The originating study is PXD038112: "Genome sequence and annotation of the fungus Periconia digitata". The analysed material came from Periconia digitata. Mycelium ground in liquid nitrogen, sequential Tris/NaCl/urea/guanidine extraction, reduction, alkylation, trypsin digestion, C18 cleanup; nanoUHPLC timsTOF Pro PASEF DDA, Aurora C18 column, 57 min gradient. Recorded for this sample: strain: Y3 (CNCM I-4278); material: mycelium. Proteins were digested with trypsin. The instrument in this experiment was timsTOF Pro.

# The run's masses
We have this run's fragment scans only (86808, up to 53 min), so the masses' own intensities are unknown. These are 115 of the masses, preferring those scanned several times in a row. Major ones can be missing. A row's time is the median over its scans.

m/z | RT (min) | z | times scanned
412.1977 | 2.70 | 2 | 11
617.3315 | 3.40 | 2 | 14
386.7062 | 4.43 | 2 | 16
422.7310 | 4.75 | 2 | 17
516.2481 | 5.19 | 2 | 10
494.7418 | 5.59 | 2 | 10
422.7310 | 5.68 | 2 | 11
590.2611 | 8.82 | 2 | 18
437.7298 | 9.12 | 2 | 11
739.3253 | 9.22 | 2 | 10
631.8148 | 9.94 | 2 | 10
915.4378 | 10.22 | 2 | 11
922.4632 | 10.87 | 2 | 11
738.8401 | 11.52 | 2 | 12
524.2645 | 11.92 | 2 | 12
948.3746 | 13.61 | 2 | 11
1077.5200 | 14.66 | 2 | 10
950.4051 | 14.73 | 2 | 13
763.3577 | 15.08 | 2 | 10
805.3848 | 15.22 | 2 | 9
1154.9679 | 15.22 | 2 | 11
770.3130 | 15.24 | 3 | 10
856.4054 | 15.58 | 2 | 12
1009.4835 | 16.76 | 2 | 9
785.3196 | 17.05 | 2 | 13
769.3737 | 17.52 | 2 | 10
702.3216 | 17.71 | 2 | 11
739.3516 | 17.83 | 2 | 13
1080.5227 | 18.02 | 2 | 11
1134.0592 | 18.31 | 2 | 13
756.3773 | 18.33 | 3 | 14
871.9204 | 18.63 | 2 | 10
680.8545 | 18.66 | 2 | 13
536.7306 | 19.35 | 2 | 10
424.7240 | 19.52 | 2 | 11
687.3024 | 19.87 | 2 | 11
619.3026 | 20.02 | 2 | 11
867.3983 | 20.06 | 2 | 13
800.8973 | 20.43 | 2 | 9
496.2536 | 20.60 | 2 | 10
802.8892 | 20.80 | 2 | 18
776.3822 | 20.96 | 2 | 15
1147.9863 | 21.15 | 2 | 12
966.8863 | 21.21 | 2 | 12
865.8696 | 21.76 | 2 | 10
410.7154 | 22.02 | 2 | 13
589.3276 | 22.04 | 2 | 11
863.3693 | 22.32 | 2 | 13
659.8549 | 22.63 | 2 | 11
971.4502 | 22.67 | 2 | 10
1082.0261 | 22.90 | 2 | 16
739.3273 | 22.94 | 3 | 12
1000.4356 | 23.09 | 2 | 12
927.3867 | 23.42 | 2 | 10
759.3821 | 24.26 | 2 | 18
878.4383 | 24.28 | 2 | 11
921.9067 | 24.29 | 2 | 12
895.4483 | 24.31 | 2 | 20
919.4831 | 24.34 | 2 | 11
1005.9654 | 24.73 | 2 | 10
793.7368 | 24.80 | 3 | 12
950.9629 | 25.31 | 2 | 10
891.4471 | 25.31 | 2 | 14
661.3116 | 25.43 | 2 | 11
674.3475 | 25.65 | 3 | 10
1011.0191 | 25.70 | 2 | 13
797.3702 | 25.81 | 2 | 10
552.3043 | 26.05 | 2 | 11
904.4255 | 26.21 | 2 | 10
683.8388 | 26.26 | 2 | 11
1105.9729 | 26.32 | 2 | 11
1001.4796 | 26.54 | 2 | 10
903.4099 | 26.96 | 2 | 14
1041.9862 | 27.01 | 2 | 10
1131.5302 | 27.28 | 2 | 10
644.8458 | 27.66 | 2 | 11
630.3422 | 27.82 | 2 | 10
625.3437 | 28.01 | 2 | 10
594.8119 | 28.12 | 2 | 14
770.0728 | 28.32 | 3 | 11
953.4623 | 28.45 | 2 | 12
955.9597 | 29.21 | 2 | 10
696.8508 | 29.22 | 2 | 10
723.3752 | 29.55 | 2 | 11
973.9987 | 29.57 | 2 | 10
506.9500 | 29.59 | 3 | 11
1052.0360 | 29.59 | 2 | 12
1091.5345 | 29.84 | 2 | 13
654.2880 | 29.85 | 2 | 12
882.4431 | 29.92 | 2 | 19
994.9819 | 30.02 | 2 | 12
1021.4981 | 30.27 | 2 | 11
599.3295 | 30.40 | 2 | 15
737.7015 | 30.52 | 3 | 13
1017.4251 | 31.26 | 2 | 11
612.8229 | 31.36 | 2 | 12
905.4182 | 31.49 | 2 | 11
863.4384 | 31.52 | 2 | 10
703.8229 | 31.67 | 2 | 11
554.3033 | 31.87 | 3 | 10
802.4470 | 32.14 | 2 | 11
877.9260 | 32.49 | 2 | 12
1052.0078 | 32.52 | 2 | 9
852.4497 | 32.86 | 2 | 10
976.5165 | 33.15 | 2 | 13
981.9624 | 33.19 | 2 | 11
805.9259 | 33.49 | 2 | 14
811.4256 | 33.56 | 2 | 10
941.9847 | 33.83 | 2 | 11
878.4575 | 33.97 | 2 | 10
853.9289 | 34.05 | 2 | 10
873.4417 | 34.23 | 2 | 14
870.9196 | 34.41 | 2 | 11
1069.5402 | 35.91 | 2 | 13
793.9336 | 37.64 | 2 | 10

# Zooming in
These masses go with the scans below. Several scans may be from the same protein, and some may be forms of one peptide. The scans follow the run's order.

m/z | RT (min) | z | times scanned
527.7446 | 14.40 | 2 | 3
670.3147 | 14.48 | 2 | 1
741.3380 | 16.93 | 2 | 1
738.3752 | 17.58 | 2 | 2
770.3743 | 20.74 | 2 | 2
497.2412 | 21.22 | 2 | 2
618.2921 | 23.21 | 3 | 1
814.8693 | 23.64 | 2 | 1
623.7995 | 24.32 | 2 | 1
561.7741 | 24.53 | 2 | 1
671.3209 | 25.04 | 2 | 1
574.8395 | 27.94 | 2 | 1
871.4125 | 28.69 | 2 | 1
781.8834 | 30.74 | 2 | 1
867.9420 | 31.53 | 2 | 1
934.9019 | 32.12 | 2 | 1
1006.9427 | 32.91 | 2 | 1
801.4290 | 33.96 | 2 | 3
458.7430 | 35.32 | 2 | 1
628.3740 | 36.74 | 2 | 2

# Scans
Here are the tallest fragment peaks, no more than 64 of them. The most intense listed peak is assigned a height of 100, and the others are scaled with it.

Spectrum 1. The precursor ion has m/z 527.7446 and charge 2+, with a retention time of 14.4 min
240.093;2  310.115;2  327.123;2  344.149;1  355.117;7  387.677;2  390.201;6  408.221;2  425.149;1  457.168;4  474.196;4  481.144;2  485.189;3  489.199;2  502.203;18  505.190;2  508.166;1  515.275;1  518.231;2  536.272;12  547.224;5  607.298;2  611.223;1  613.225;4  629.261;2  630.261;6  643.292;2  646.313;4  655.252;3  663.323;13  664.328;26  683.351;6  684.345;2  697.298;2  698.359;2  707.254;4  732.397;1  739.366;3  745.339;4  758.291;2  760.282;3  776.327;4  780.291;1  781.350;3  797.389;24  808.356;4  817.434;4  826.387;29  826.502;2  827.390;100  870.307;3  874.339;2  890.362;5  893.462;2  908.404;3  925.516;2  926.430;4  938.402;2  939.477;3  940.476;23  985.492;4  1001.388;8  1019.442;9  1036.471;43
Shortlist:
1. QENFQFNK - very likely
From: aspartyl aminopeptidase (PDIGIT_LOCUS10886, A0A9W4UKC7)
Fragment annotation: {"797.389": "y6", "683.351": "y5", "926.430": "y7", "776.327": "b6-H2O", "629.261": "b5-H2O", "408.221": "y3", "240.093": "b2-H2O"}

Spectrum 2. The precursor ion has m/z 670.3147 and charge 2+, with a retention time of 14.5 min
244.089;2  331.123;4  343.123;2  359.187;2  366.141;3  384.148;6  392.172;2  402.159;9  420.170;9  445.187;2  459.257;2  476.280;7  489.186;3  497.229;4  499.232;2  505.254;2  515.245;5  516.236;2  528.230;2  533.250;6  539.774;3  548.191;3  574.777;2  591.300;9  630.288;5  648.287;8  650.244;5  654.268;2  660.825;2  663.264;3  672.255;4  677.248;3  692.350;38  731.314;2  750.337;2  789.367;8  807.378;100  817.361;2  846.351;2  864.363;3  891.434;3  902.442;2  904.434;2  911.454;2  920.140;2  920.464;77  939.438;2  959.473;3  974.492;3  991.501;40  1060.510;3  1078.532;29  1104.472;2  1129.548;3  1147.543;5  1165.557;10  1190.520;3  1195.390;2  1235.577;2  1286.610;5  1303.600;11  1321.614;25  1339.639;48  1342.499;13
Shortlist:
1. SSSSALDTDSTIR - near certain
From: aspartyl aminopeptidase (PDIGIT_LOCUS10886, A0A9W4UKC7)
Fragment annotation: {"807.378": "y7", "920.464": "y8", "991.501": "y9", "692.350": "y6", "1078.532": "y10", "1165.557": "y11", "420.170": "b5", "591.300": "y5", "402.159": "b5-H2O", "648.287": "b7", "789.367": "y7-H2O", "476.280": "y4", "533.250": "b6", "1147.543": "y11-H2O", "515.245": "b6-H2O", "331.123": "b4-H2O", "539.774": "y10(2+)", "864.363": "b9", "974.492": "y9-NH3", "1060.510": "y10-H2O", "459.257": "y4-NH3", "846.351": "b9-H2O", "902.442": "y8-H2O", "1235.577": "y12-NH3", "244.089": "b3-H2O", "731.314": "b8-H2O", "392.172": "a5", "445.187": "internal LDTD", "574.777": "y11-NH3(2+)"}

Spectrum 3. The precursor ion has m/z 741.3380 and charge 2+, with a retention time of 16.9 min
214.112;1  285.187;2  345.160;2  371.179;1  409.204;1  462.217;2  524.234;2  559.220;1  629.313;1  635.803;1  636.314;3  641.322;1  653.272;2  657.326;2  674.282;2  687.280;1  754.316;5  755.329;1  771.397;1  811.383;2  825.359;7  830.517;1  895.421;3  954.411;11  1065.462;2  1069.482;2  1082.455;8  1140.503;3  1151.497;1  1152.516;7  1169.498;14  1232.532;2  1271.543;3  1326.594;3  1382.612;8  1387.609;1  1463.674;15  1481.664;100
Shortlist:
1. VGGVSQEATEDDFK - near certain
From: RRM domain-containing protein (PDIGIT_LOCUS8409, A0A9W4XKI8)
Fragment annotation: {"1481.664": "parent", "1169.498": "y10", "954.411": "y8", "1082.455": "y9", "1382.612": "y13", "825.359": "y7", "754.316": "y6", "657.326": "b7", "524.234": "y4", "653.272": "y5", "811.383": "b9-H2O", "1151.497": "y10-H2O", "409.204": "y3"}

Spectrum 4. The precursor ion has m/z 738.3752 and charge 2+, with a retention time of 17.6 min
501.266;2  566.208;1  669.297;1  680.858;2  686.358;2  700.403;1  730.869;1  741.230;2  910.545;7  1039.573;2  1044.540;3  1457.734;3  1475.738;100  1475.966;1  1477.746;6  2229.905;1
Shortlist:
1. DSSFEPLAKPTQR - very likely
From: aspartyl aminopeptidase (PDIGIT_LOCUS10886, A0A9W4UKC7)
Fragment annotation: {"1475.738": "parent", "910.545": "y8", "501.266": "y4", "680.858": "y12(2+)", "1039.573": "y9", "700.403": "y6", "566.208": "b5"}

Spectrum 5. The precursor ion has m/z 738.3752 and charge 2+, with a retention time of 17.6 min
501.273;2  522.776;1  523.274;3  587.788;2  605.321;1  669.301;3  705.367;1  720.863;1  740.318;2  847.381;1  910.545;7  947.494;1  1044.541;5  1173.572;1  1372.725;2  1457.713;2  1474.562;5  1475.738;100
Shortlist:
1. DSSFEPLAKPTQR - very likely
From: aspartyl aminopeptidase (PDIGIT_LOCUS10886, A0A9W4UKC7)
Fragment annotation: {"910.545": "y8", "501.273": "y4", "1173.572": "b11", "847.381": "b8"}

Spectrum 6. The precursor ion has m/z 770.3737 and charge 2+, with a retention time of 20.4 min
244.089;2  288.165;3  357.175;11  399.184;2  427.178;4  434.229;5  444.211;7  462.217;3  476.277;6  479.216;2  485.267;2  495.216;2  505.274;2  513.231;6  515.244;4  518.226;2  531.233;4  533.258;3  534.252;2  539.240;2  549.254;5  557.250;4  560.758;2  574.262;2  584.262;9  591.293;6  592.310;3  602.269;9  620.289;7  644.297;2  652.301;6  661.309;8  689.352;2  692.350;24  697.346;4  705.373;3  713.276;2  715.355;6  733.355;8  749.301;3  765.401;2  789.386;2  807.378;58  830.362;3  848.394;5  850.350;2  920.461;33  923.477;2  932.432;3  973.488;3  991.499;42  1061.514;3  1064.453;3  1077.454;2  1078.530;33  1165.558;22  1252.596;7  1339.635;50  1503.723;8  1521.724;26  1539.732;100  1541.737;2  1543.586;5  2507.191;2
Against scan 2, the neutral mass is about 200.12 Da heavier. The peaks in common include scan 2's y4, y6, y7, y8, y9, y10 and y11. Shifted by that mass: scan 2's b5 to 620.289 (b7 here), b6 to 733.355 (b8 here), b7 to 848.394 (b9 here).
Shortlist:
1. SLSSSSALDTDSTIR - near certain
From: aspartyl aminopeptidase (PDIGIT_LOCUS10886, A0A9W4UKC7)
Fragment annotation: {"1539.732": "parent", "807.378": "y7", "1339.635": "y13", "991.499": "y9", "920.461": "y8", "1078.530": "y10", "692.350": "y6", "1165.558": "y11", "357.175": "b4-H2O", "602.269": "b7-H2O", "661.309": "y13-H2O(2+)", "733.355": "b8", "620.289": "b7", "1252.596": "y12", "444.211": "b5-H2O", "715.355": "b8-H2O", "476.277": "y4", "848.394": "b9", "549.254": "b6", "531.233": "b6-H2O", "973.488": "y9-H2O", "1064.453": "b11", "1061.514": "y10-NH3", "705.373": "a8", "462.217": "b5"}

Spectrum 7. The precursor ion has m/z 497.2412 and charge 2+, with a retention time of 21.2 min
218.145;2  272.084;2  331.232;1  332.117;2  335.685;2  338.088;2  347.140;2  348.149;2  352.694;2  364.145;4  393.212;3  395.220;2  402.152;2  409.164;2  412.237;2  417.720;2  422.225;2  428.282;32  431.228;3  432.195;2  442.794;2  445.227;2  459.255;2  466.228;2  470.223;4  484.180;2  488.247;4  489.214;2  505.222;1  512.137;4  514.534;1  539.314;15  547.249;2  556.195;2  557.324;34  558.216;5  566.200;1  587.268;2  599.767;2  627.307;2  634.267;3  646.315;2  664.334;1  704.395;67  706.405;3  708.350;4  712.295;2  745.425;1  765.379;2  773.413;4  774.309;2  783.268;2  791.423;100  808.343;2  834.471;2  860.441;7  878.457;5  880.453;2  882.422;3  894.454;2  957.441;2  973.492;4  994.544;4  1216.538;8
Shortlist:
1. DSSFEPLAK - near certain
From: aspartyl aminopeptidase (PDIGIT_LOCUS10886, A0A9W4UKC7)
Fragment annotation: {"791.423": "y7", "704.395": "y6", "557.324": "y5", "428.282": "y4", "539.314": "y5-H2O", "860.441": "y8-H2O", "878.457": "y8", "773.413": "y7-H2O", "488.247": "parent-H2O(2+)", "364.145": "internal SFE", "352.694": "y6(2+)", "272.084": "b3-H2O", "218.145": "y2", "331.232": "y3", "566.200": "b5"}

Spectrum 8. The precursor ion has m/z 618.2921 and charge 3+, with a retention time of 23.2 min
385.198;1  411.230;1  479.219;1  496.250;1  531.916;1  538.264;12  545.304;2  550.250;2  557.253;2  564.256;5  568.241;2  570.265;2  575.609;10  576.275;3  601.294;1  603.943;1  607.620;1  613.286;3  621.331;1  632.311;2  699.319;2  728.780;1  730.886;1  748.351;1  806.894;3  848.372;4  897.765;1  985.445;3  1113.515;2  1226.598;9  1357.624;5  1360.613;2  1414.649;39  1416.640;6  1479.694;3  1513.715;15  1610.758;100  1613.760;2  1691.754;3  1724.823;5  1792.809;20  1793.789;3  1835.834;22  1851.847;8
Shortlist:
1. AGNPVGMIGAHTDSPC(+57.02)LR - near certain
From: aspartyl aminopeptidase (PDIGIT_LOCUS10886, A0A9W4UKC7)
Fragment annotation: {"1610.758": "y15", "1414.649": "y13", "1513.715": "y14", "575.609": "y16(3+)", "1226.598": "y11", "1724.823": "y16", "1357.624": "y12", "848.372": "y7", "985.445": "y8", "557.253": "y10(2+)", "1113.515": "y10", "699.319": "y13-NH3(2+)", "632.311": "y5", "479.219": "b6-NH3", "748.351": "y14-H2O(2+)", "496.250": "b6"}

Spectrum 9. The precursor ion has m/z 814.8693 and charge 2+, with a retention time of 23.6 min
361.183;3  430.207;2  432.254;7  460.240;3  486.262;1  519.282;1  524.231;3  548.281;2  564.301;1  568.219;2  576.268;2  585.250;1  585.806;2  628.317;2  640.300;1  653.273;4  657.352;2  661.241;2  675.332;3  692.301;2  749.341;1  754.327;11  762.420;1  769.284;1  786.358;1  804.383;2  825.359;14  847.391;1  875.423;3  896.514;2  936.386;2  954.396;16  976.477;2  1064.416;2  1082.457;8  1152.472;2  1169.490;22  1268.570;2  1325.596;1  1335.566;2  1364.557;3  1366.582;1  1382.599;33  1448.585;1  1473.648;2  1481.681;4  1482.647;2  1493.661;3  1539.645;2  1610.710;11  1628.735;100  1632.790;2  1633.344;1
Compared with scan 3, this peptide measures about 147.06 Da heavier. Shared peaks include that scan's y4, y5, y6, y7, y8, y9, y10 and y13. Moved by the same mass: scan 3's b7 to 804.383 (b8 here).
Shortlist:
1. FVGGVSQEATEDDFK - near certain
From: RRM domain-containing protein (PDIGIT_LOCUS8409, A0A9W4XKI8)
Fragment annotation: {"1628.735": "parent", "1382.599": "y13", "1169.490": "y10", "954.396": "y8", "825.359": "y7", "754.327": "y6", "1082.457": "y9", "653.273": "y5", "1481.681": "y14", "361.183": "b4", "524.231": "y4", "875.423": "b9", "976.477": "b10", "1268.570": "y11", "804.383": "b8", "936.386": "y8-H2O", "1335.566": "b13", "1152.472": "y10-NH3", "1482.647": "b14", "1325.596": "y12", "585.250": "y10(2+)"}

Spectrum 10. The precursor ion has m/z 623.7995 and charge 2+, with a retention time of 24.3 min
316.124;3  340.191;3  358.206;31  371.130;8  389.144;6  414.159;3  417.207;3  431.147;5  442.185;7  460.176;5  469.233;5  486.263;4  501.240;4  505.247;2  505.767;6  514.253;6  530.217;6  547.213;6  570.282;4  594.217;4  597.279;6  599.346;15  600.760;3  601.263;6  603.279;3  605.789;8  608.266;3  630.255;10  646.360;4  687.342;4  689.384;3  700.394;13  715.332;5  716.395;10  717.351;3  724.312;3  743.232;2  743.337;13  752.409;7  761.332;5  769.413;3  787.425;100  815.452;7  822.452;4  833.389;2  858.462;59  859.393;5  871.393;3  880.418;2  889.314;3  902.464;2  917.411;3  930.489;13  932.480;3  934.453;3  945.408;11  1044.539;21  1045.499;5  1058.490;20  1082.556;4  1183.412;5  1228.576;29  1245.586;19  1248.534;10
Shortlist:
1. DSWASTLQPGGK - near certain
From: aspartyl aminopeptidase (PDIGIT_LOCUS10886, A0A9W4UKC7)
Fragment annotation: {"787.425": "y8", "858.462": "y9", "358.206": "y4", "1044.539": "y10", "599.346": "y6", "743.337": "b7-H2O", "700.394": "y7", "371.130": "b3-H2O", "389.144": "b3", "547.213": "b5", "460.176": "b4", "469.233": "y5-NH3", "486.263": "y5", "871.393": "b8-H2O", "769.413": "y8-H2O"}

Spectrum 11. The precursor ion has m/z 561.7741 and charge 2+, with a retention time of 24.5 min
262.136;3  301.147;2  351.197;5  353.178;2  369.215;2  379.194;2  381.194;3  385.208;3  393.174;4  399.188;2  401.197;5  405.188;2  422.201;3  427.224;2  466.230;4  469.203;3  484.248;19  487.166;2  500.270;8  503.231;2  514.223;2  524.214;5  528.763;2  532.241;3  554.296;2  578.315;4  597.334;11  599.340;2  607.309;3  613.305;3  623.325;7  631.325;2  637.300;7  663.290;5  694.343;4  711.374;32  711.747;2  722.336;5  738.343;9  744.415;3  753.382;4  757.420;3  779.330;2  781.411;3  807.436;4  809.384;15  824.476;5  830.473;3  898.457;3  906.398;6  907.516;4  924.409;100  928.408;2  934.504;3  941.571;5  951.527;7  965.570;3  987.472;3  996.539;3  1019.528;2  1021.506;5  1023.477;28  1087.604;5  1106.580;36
Shortlist:
1. VVDATLMMDK - near certain
From: RRM domain-containing protein (PDIGIT_LOCUS8409, A0A9W4XKI8)
Fragment annotation: {"924.409": "y8", "1023.477": "y9", "809.384": "y7", "738.343": "y6", "637.300": "y5", "906.398": "y8-H2O", "524.214": "y4", "401.197": "internal DATL", "393.174": "y3", "262.136": "y2", "385.208": "b4", "599.340": "b6", "503.231": "y9-H2O(2+)", "405.188": "y7(2+)"}

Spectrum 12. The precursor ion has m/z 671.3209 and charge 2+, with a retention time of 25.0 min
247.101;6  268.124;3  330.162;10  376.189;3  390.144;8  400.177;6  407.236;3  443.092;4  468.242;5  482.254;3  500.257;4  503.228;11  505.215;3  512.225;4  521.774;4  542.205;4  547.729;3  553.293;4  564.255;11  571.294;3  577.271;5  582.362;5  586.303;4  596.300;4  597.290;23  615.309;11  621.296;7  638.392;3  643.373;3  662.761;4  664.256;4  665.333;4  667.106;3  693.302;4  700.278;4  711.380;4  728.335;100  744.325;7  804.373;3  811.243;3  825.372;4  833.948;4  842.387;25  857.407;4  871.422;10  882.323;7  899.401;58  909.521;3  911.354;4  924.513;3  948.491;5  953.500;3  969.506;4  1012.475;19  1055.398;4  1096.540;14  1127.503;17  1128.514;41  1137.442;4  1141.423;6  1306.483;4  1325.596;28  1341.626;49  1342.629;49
Shortlist:
1. TLDLGNPQLSM(+15.99)H - near certain
From: aspartyl aminopeptidase (PDIGIT_LOCUS10886, A0A9W4UKC7)
Fragment annotation: {"728.335": "y6", "899.401": "y8", "842.387": "y7", "597.290": "b6-NH3", "1012.475": "y9", "1127.503": "y10", "564.255": "y10(2+)", "503.228": "y4", "330.162": "b3", "390.144": "y3", "948.491": "y9-CH4SO", "711.380": "b7", "596.300": "b6-H2O", "825.372": "y7-NH3", "482.254": "b5-H2O"}

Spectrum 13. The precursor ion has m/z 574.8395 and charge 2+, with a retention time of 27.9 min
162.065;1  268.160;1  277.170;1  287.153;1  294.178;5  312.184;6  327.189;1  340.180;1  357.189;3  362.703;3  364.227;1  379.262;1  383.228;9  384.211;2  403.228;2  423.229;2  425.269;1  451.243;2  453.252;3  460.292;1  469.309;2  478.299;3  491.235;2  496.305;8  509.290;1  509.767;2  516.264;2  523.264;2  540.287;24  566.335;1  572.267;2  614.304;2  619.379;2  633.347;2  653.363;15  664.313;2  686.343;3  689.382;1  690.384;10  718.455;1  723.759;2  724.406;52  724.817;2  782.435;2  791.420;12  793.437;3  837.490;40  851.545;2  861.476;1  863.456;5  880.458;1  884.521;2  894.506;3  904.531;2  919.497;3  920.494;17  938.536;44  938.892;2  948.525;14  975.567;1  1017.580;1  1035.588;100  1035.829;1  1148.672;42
Shortlist:
1. IPTLAIHLDR - near certain
From: aspartyl aminopeptidase (PDIGIT_LOCUS10886, A0A9W4UKC7)
Fragment annotation: {"1035.588": "y9", "724.406": "y6", "938.536": "y8", "1148.672": "parent", "837.490": "y7", "540.287": "y4", "653.363": "y5", "383.228": "internal PTLA", "496.305": "b5", "312.184": "b3", "294.178": "b3-H2O", "478.299": "b5-H2O", "362.703": "y6(2+)", "403.228": "y3", "523.264": "y4-NH3", "509.290": "y9-H2O(2+)", "327.189": "y5(2+)", "566.335": "parent-NH3(2+)", "425.269": "b4", "1017.580": "y9-H2O"}

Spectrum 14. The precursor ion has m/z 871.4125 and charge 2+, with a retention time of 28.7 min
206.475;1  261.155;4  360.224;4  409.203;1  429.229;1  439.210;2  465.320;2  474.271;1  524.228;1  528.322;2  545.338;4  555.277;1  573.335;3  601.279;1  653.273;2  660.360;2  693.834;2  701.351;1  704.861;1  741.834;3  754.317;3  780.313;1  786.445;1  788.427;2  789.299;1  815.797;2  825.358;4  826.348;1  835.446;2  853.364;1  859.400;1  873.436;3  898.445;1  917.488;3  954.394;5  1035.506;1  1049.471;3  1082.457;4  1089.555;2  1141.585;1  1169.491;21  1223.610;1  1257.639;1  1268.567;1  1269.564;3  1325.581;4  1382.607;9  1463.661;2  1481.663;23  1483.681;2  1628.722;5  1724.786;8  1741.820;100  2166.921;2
Relative to scan 9, the neutral mass is about 113.09 Da heavier. Recurring here: that scan's y7, y8, y9, y10, y11, y12, y13 and y14. Moved by the same mass: scan 9's b4 to 474.271 (b5 here), b8 to 917.488 (b9 here), b10 to 1089.555 (b11 here).
Shortlist:
1. IFVGGVSQEATEDDFK - near certain
From: RRM domain-containing protein (PDIGIT_LOCUS8409, A0A9W4XKI8)
Fragment annotation: {"1741.820": "parent", "1481.663": "y14", "1169.491": "y10", "1382.607": "y13", "1628.722": "y15", "954.394": "y8", "360.224": "b3", "1325.581": "y12", "261.155": "b2", "825.358": "y7", "545.338": "a6", "1082.457": "y9", "573.335": "b6", "917.488": "b9", "754.317": "y6", "653.273": "y5", "1463.661": "y14-H2O", "788.427": "b8", "660.360": "b7", "1089.555": "b11", "1268.567": "y11", "524.228": "y4", "474.271": "b5", "409.203": "y3"}

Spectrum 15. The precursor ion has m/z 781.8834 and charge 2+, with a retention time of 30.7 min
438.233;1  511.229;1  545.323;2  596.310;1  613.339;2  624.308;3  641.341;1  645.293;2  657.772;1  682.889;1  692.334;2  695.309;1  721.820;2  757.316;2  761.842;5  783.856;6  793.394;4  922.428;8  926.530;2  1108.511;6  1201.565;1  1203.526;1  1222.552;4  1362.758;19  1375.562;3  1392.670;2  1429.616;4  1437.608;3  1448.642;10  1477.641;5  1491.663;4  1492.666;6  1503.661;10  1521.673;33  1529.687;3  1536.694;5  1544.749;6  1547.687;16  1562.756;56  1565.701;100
Shortlist:
1. IGGLNWETTEDSLK - very likely
From: RRM domain-containing protein (PDIGIT_LOCUS8409, A0A9W4XKI8)
Fragment annotation: {"1562.756": "parent", "922.428": "y8", "1108.511": "y9", "1222.552": "y10", "793.394": "y7", "624.308": "b6-NH3", "1392.670": "y12", "692.334": "y6", "613.339": "a6", "438.233": "b5-NH3", "641.341": "b6"}

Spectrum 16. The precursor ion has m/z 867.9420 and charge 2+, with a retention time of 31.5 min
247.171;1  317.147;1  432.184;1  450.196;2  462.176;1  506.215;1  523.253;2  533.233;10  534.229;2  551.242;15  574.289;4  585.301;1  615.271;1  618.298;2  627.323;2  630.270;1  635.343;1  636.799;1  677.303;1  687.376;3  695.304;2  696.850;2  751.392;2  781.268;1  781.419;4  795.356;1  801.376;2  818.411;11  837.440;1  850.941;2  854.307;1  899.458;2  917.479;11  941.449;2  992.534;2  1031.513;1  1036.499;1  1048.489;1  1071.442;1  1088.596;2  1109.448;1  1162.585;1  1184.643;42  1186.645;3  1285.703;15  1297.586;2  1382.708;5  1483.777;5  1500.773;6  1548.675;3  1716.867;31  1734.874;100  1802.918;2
Shortlist:
1. YATNTPGIVMLQEAAR - very likely
From: aspartyl aminopeptidase (PDIGIT_LOCUS10886, A0A9W4UKC7)
Fragment annotation: {"1734.874": "parent", "1184.643": "y11", "551.242": "b5", "1285.703": "y12", "917.479": "b9", "818.411": "b8", "533.233": "b5-H2O", "1500.773": "y14", "1382.708": "y13-NH3", "1483.777": "y14-NH3", "574.289": "y5", "687.376": "y6", "801.376": "b8-NH3", "523.253": "a5", "899.458": "b9-H2O", "534.229": "b5-NH3", "450.196": "b4", "432.184": "b4-H2O", "317.147": "internal TNT"}

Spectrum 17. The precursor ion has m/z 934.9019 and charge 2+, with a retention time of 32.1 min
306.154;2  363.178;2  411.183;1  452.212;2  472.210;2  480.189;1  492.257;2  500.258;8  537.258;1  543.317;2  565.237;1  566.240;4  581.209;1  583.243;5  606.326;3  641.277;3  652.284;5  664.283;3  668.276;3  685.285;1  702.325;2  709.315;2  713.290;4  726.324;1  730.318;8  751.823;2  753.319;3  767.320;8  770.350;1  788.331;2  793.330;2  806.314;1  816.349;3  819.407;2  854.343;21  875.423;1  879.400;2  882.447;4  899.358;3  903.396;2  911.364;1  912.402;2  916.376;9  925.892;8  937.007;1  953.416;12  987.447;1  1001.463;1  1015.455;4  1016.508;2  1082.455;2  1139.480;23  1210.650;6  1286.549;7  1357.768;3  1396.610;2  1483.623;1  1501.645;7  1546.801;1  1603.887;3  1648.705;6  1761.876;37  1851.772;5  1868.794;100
Shortlist:
1. GYFSQFGEVSDC(+57.02)SVMR - near certain
From: RRM domain-containing protein (PDIGIT_LOCUS8409, A0A9W4XKI8)
Fragment annotation: {"1868.794": "parent", "1139.480": "y10", "854.343": "y7", "953.416": "y8", "916.376": "b8", "925.892": "parent-H2O(2+)", "767.320": "y6", "730.318": "b6", "1286.549": "y11", "1501.645": "y13", "1648.705": "y14", "652.284": "y5", "583.243": "b5", "1015.455": "b9", "713.290": "b6-NH3", "899.358": "b8-NH3", "816.349": "y14-NH3(2+)", "1082.455": "y9", "702.325": "a6", "492.257": "y4", "1396.610": "y12-H2O", "306.154": "y2", "1483.623": "y13-H2O", "565.237": "b5-H2O"}

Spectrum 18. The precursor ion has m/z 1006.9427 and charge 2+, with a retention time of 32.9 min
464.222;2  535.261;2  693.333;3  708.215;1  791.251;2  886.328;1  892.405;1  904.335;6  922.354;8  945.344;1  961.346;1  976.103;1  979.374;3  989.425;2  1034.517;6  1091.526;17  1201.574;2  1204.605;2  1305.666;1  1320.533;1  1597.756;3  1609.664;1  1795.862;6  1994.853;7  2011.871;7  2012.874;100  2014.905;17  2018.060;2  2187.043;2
Shortlist:
1. NDSSC(+57.02)GSTIGPMLSAAMGTR - very likely
From: aspartyl aminopeptidase (PDIGIT_LOCUS10886, A0A9W4UKC7)
Fragment annotation: {"2012.874": "parent", "1091.526": "y11", "922.354": "b9", "904.335": "b9-H2O", "1034.517": "y10", "979.374": "b10", "693.333": "y7", "1204.605": "y12", "791.251": "b8-H2O", "464.222": "y4", "535.261": "y5", "892.405": "y18(2+)", "1305.666": "y13", "961.346": "b10-H2O", "1320.533": "b13", "708.215": "b7"}

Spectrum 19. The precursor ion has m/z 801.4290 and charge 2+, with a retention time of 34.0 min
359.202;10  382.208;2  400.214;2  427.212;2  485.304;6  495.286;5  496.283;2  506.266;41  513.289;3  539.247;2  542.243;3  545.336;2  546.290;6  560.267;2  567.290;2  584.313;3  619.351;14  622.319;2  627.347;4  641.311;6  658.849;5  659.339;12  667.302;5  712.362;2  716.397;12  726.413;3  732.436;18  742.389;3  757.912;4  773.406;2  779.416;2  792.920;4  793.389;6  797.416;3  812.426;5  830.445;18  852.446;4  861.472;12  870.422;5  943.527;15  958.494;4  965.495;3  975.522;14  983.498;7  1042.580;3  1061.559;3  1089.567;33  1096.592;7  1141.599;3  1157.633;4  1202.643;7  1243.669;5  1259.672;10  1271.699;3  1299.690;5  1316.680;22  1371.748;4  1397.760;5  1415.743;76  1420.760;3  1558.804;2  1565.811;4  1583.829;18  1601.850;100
Shortlist:
1. SVVGGLNNELIFSPR - near certain
From: aspartyl aminopeptidase (PDIGIT_LOCUS10886, A0A9W4UKC7)
Fragment annotation: {"1601.850": "parent", "1415.743": "y13", "506.266": "y4", "1089.567": "y9", "1316.680": "y12", "732.436": "y6", "975.522": "y8", "619.351": "y5", "861.472": "y7", "1259.672": "y11", "359.202": "y3", "1202.643": "y10", "1096.592": "b11", "983.498": "b10", "485.304": "a6", "1243.669": "b12", "870.422": "b9", "495.286": "b6-H2O", "658.849": "y12(2+)", "1299.690": "y12-NH3", "1397.760": "y13-H2O", "627.347": "b7", "958.494": "y8-NH3", "792.920": "parent-NH3(2+)", "757.912": "y14(2+)", "513.289": "b6", "965.495": "b10-H2O", "400.214": "b5", "382.208": "b5-H2O"}

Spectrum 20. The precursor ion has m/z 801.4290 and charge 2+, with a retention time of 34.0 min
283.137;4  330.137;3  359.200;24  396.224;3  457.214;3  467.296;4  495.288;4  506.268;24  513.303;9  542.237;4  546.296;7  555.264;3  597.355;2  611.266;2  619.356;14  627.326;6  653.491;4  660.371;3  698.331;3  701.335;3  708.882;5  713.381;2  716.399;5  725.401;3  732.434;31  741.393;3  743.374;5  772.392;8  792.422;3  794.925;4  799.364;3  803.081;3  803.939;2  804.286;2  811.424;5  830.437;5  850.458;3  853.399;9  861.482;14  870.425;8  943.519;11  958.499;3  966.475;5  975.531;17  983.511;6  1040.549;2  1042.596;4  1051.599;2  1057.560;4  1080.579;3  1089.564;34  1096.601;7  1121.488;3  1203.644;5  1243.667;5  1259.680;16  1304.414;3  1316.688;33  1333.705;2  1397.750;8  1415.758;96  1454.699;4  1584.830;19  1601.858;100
The same precursor as scan 19 and at about the same time. Recurring here: scan 19's y5, y6, y7, y8, y9, y11, y12 and y13.
Shortlist:
1. SVVGGLNNELIFSPR - near certain
From: aspartyl aminopeptidase (PDIGIT_LOCUS10886, A0A9W4UKC7)
Fragment annotation: {"1601.858": "parent", "1415.758": "y13", "1089.564": "y9", "1316.688": "y12", "732.434": "y6", "506.268": "y4", "359.200": "y3", "975.531": "y8", "1259.680": "y11", "619.356": "y5", "861.482": "y7", "513.303": "b6", "853.399": "b9-NH3", "870.425": "b9", "1397.750": "y13-H2O", "1096.601": "b11", "983.511": "b10", "966.475": "b10-NH3", "1243.667": "b12", "495.288": "b6-H2O", "792.422": "parent-H2O(2+)", "958.499": "y8-NH3", "741.393": "b8"}

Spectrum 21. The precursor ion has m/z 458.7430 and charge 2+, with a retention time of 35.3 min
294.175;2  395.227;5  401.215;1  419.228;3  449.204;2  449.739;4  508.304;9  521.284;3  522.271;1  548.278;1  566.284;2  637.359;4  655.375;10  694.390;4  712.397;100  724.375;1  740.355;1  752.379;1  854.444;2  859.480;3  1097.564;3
Shortlist:
1. GFGFLTFK - near certain
From: RRM domain-containing protein (PDIGIT_LOCUS8409, A0A9W4XKI8)
Fragment annotation: {"712.397": "y6", "655.375": "y5", "508.304": "y4", "395.227": "y3", "694.390": "y6-H2O", "449.739": "parent-H2O(2+)", "637.359": "y5-H2O", "859.480": "y7", "419.228": "internal GFLT", "294.175": "y2", "752.379": "b7-H2O", "522.271": "b5"}

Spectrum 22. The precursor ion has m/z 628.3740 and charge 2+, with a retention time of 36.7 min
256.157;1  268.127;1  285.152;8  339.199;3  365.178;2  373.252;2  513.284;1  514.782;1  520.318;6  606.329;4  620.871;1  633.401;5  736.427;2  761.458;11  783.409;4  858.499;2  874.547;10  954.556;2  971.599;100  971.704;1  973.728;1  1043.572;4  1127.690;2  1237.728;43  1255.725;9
Shortlist:
1. QGVPLQLFVVR - near certain
From: aspartyl aminopeptidase (PDIGIT_LOCUS10886, A0A9W4UKC7)
Fragment annotation: {"971.599": "y8", "761.458": "y6", "874.547": "y7", "285.152": "b3", "520.318": "y4", "633.401": "y5", "339.199": "internal PLQ", "1127.690": "y10", "365.178": "b4-NH3", "373.252": "y3", "736.427": "b7", "268.127": "b3-NH3"}

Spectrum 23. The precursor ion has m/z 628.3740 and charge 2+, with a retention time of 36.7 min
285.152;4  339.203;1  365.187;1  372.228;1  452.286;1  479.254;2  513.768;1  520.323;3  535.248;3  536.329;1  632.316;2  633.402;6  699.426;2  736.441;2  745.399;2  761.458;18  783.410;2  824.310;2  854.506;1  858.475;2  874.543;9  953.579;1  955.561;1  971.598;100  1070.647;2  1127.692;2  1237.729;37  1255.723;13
The same precursor as scan 22 and at about the same time. The peaks in common include scan 22's b3, b7, y4, y5, y6, y7, y8 and y10.
Shortlist:
1. QGVPLQLFVVR - near certain
From: aspartyl aminopeptidase (PDIGIT_LOCUS10886, A0A9W4UKC7)
Fragment annotation: {"971.598": "y8", "761.458": "y6", "874.543": "y7", "633.402": "y5", "285.152": "b3", "520.323": "y4", "1127.692": "y10", "1070.647": "y9", "736.441": "b7", "452.286": "internal PLQL", "365.187": "b4-NH3", "339.203": "internal PLQ"}

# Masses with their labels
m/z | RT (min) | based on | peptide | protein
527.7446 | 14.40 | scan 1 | QENFQFNK | aspartyl aminopeptidase (A0A9W4UKC7)
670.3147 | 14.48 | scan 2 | SSSSALDTDSTIR | aspartyl aminopeptidase (A0A9W4UKC7)
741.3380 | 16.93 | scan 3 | VGGVSQEATEDDFK | RRM domain-containing protein (A0A9W4XKI8)
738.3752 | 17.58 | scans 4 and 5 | DSSFEPLAKPTQR | aspartyl aminopeptidase (A0A9W4UKC7)
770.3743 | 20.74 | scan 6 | SLSSSSALDTDSTIR | aspartyl aminopeptidase (A0A9W4UKC7)
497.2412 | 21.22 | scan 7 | DSSFEPLAK | aspartyl aminopeptidase (A0A9W4UKC7)
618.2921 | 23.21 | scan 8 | AGNPVGMIGAHTDSPC(+57.02)LR | aspartyl aminopeptidase (A0A9W4UKC7)
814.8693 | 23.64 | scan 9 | FVGGVSQEATEDDFK | RRM domain-containing protein (A0A9W4XKI8)
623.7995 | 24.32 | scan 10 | DSWASTLQPGGK | aspartyl aminopeptidase (A0A9W4UKC7)
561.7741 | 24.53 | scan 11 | VVDATLMMDK | RRM domain-containing protein (A0A9W4XKI8)
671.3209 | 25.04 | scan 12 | TLDLGNPQLSM(+15.99)H | aspartyl aminopeptidase (A0A9W4UKC7)
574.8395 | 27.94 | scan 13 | IPTLAIHLDR | aspartyl aminopeptidase (A0A9W4UKC7)
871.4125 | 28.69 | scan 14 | IFVGGVSQEATEDDFK | RRM domain-containing protein (A0A9W4XKI8)
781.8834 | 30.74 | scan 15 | IGGLNWETTEDSLK | RRM domain-containing protein (A0A9W4XKI8)
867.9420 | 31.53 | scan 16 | YATNTPGIVMLQEAAR | aspartyl aminopeptidase (A0A9W4UKC7)
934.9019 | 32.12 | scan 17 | GYFSQFGEVSDC(+57.02)SVMR | RRM domain-containing protein (A0A9W4XKI8)
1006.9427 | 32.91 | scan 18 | NDSSC(+57.02)GSTIGPMLSAAMGTR | aspartyl aminopeptidase (A0A9W4UKC7)
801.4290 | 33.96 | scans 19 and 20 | SVVGGLNNELIFSPR | aspartyl aminopeptidase (A0A9W4UKC7)
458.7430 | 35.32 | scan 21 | GFGFLTFK | RRM domain-containing protein (A0A9W4XKI8)
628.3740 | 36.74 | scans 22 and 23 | QGVPLQLFVVR | aspartyl aminopeptidase (A0A9W4UKC7)

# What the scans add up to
- Scans 1, 2, 4, 5, 6, 7, 8, 10, 12, 13, 16, 18, 19, 20, 22 and 23: 13 peptides of aspartyl aminopeptidase (PDIGIT_LOCUS10886, A0A9W4UKC7). These scans cover residues 81-92, 113-130, 192-209, 240-252, 285-299, 316-330, 434-449 and 463-505 of its 540 residues.
- Scans 3, 9, 11, 14, 15, 17 and 21: 7 peptides of RRM domain-containing protein (PDIGIT_LOCUS8409, A0A9W4XKI8). These scans cover residues 105-134, 143-150, 187-202 and 211-220 of its 534 residues.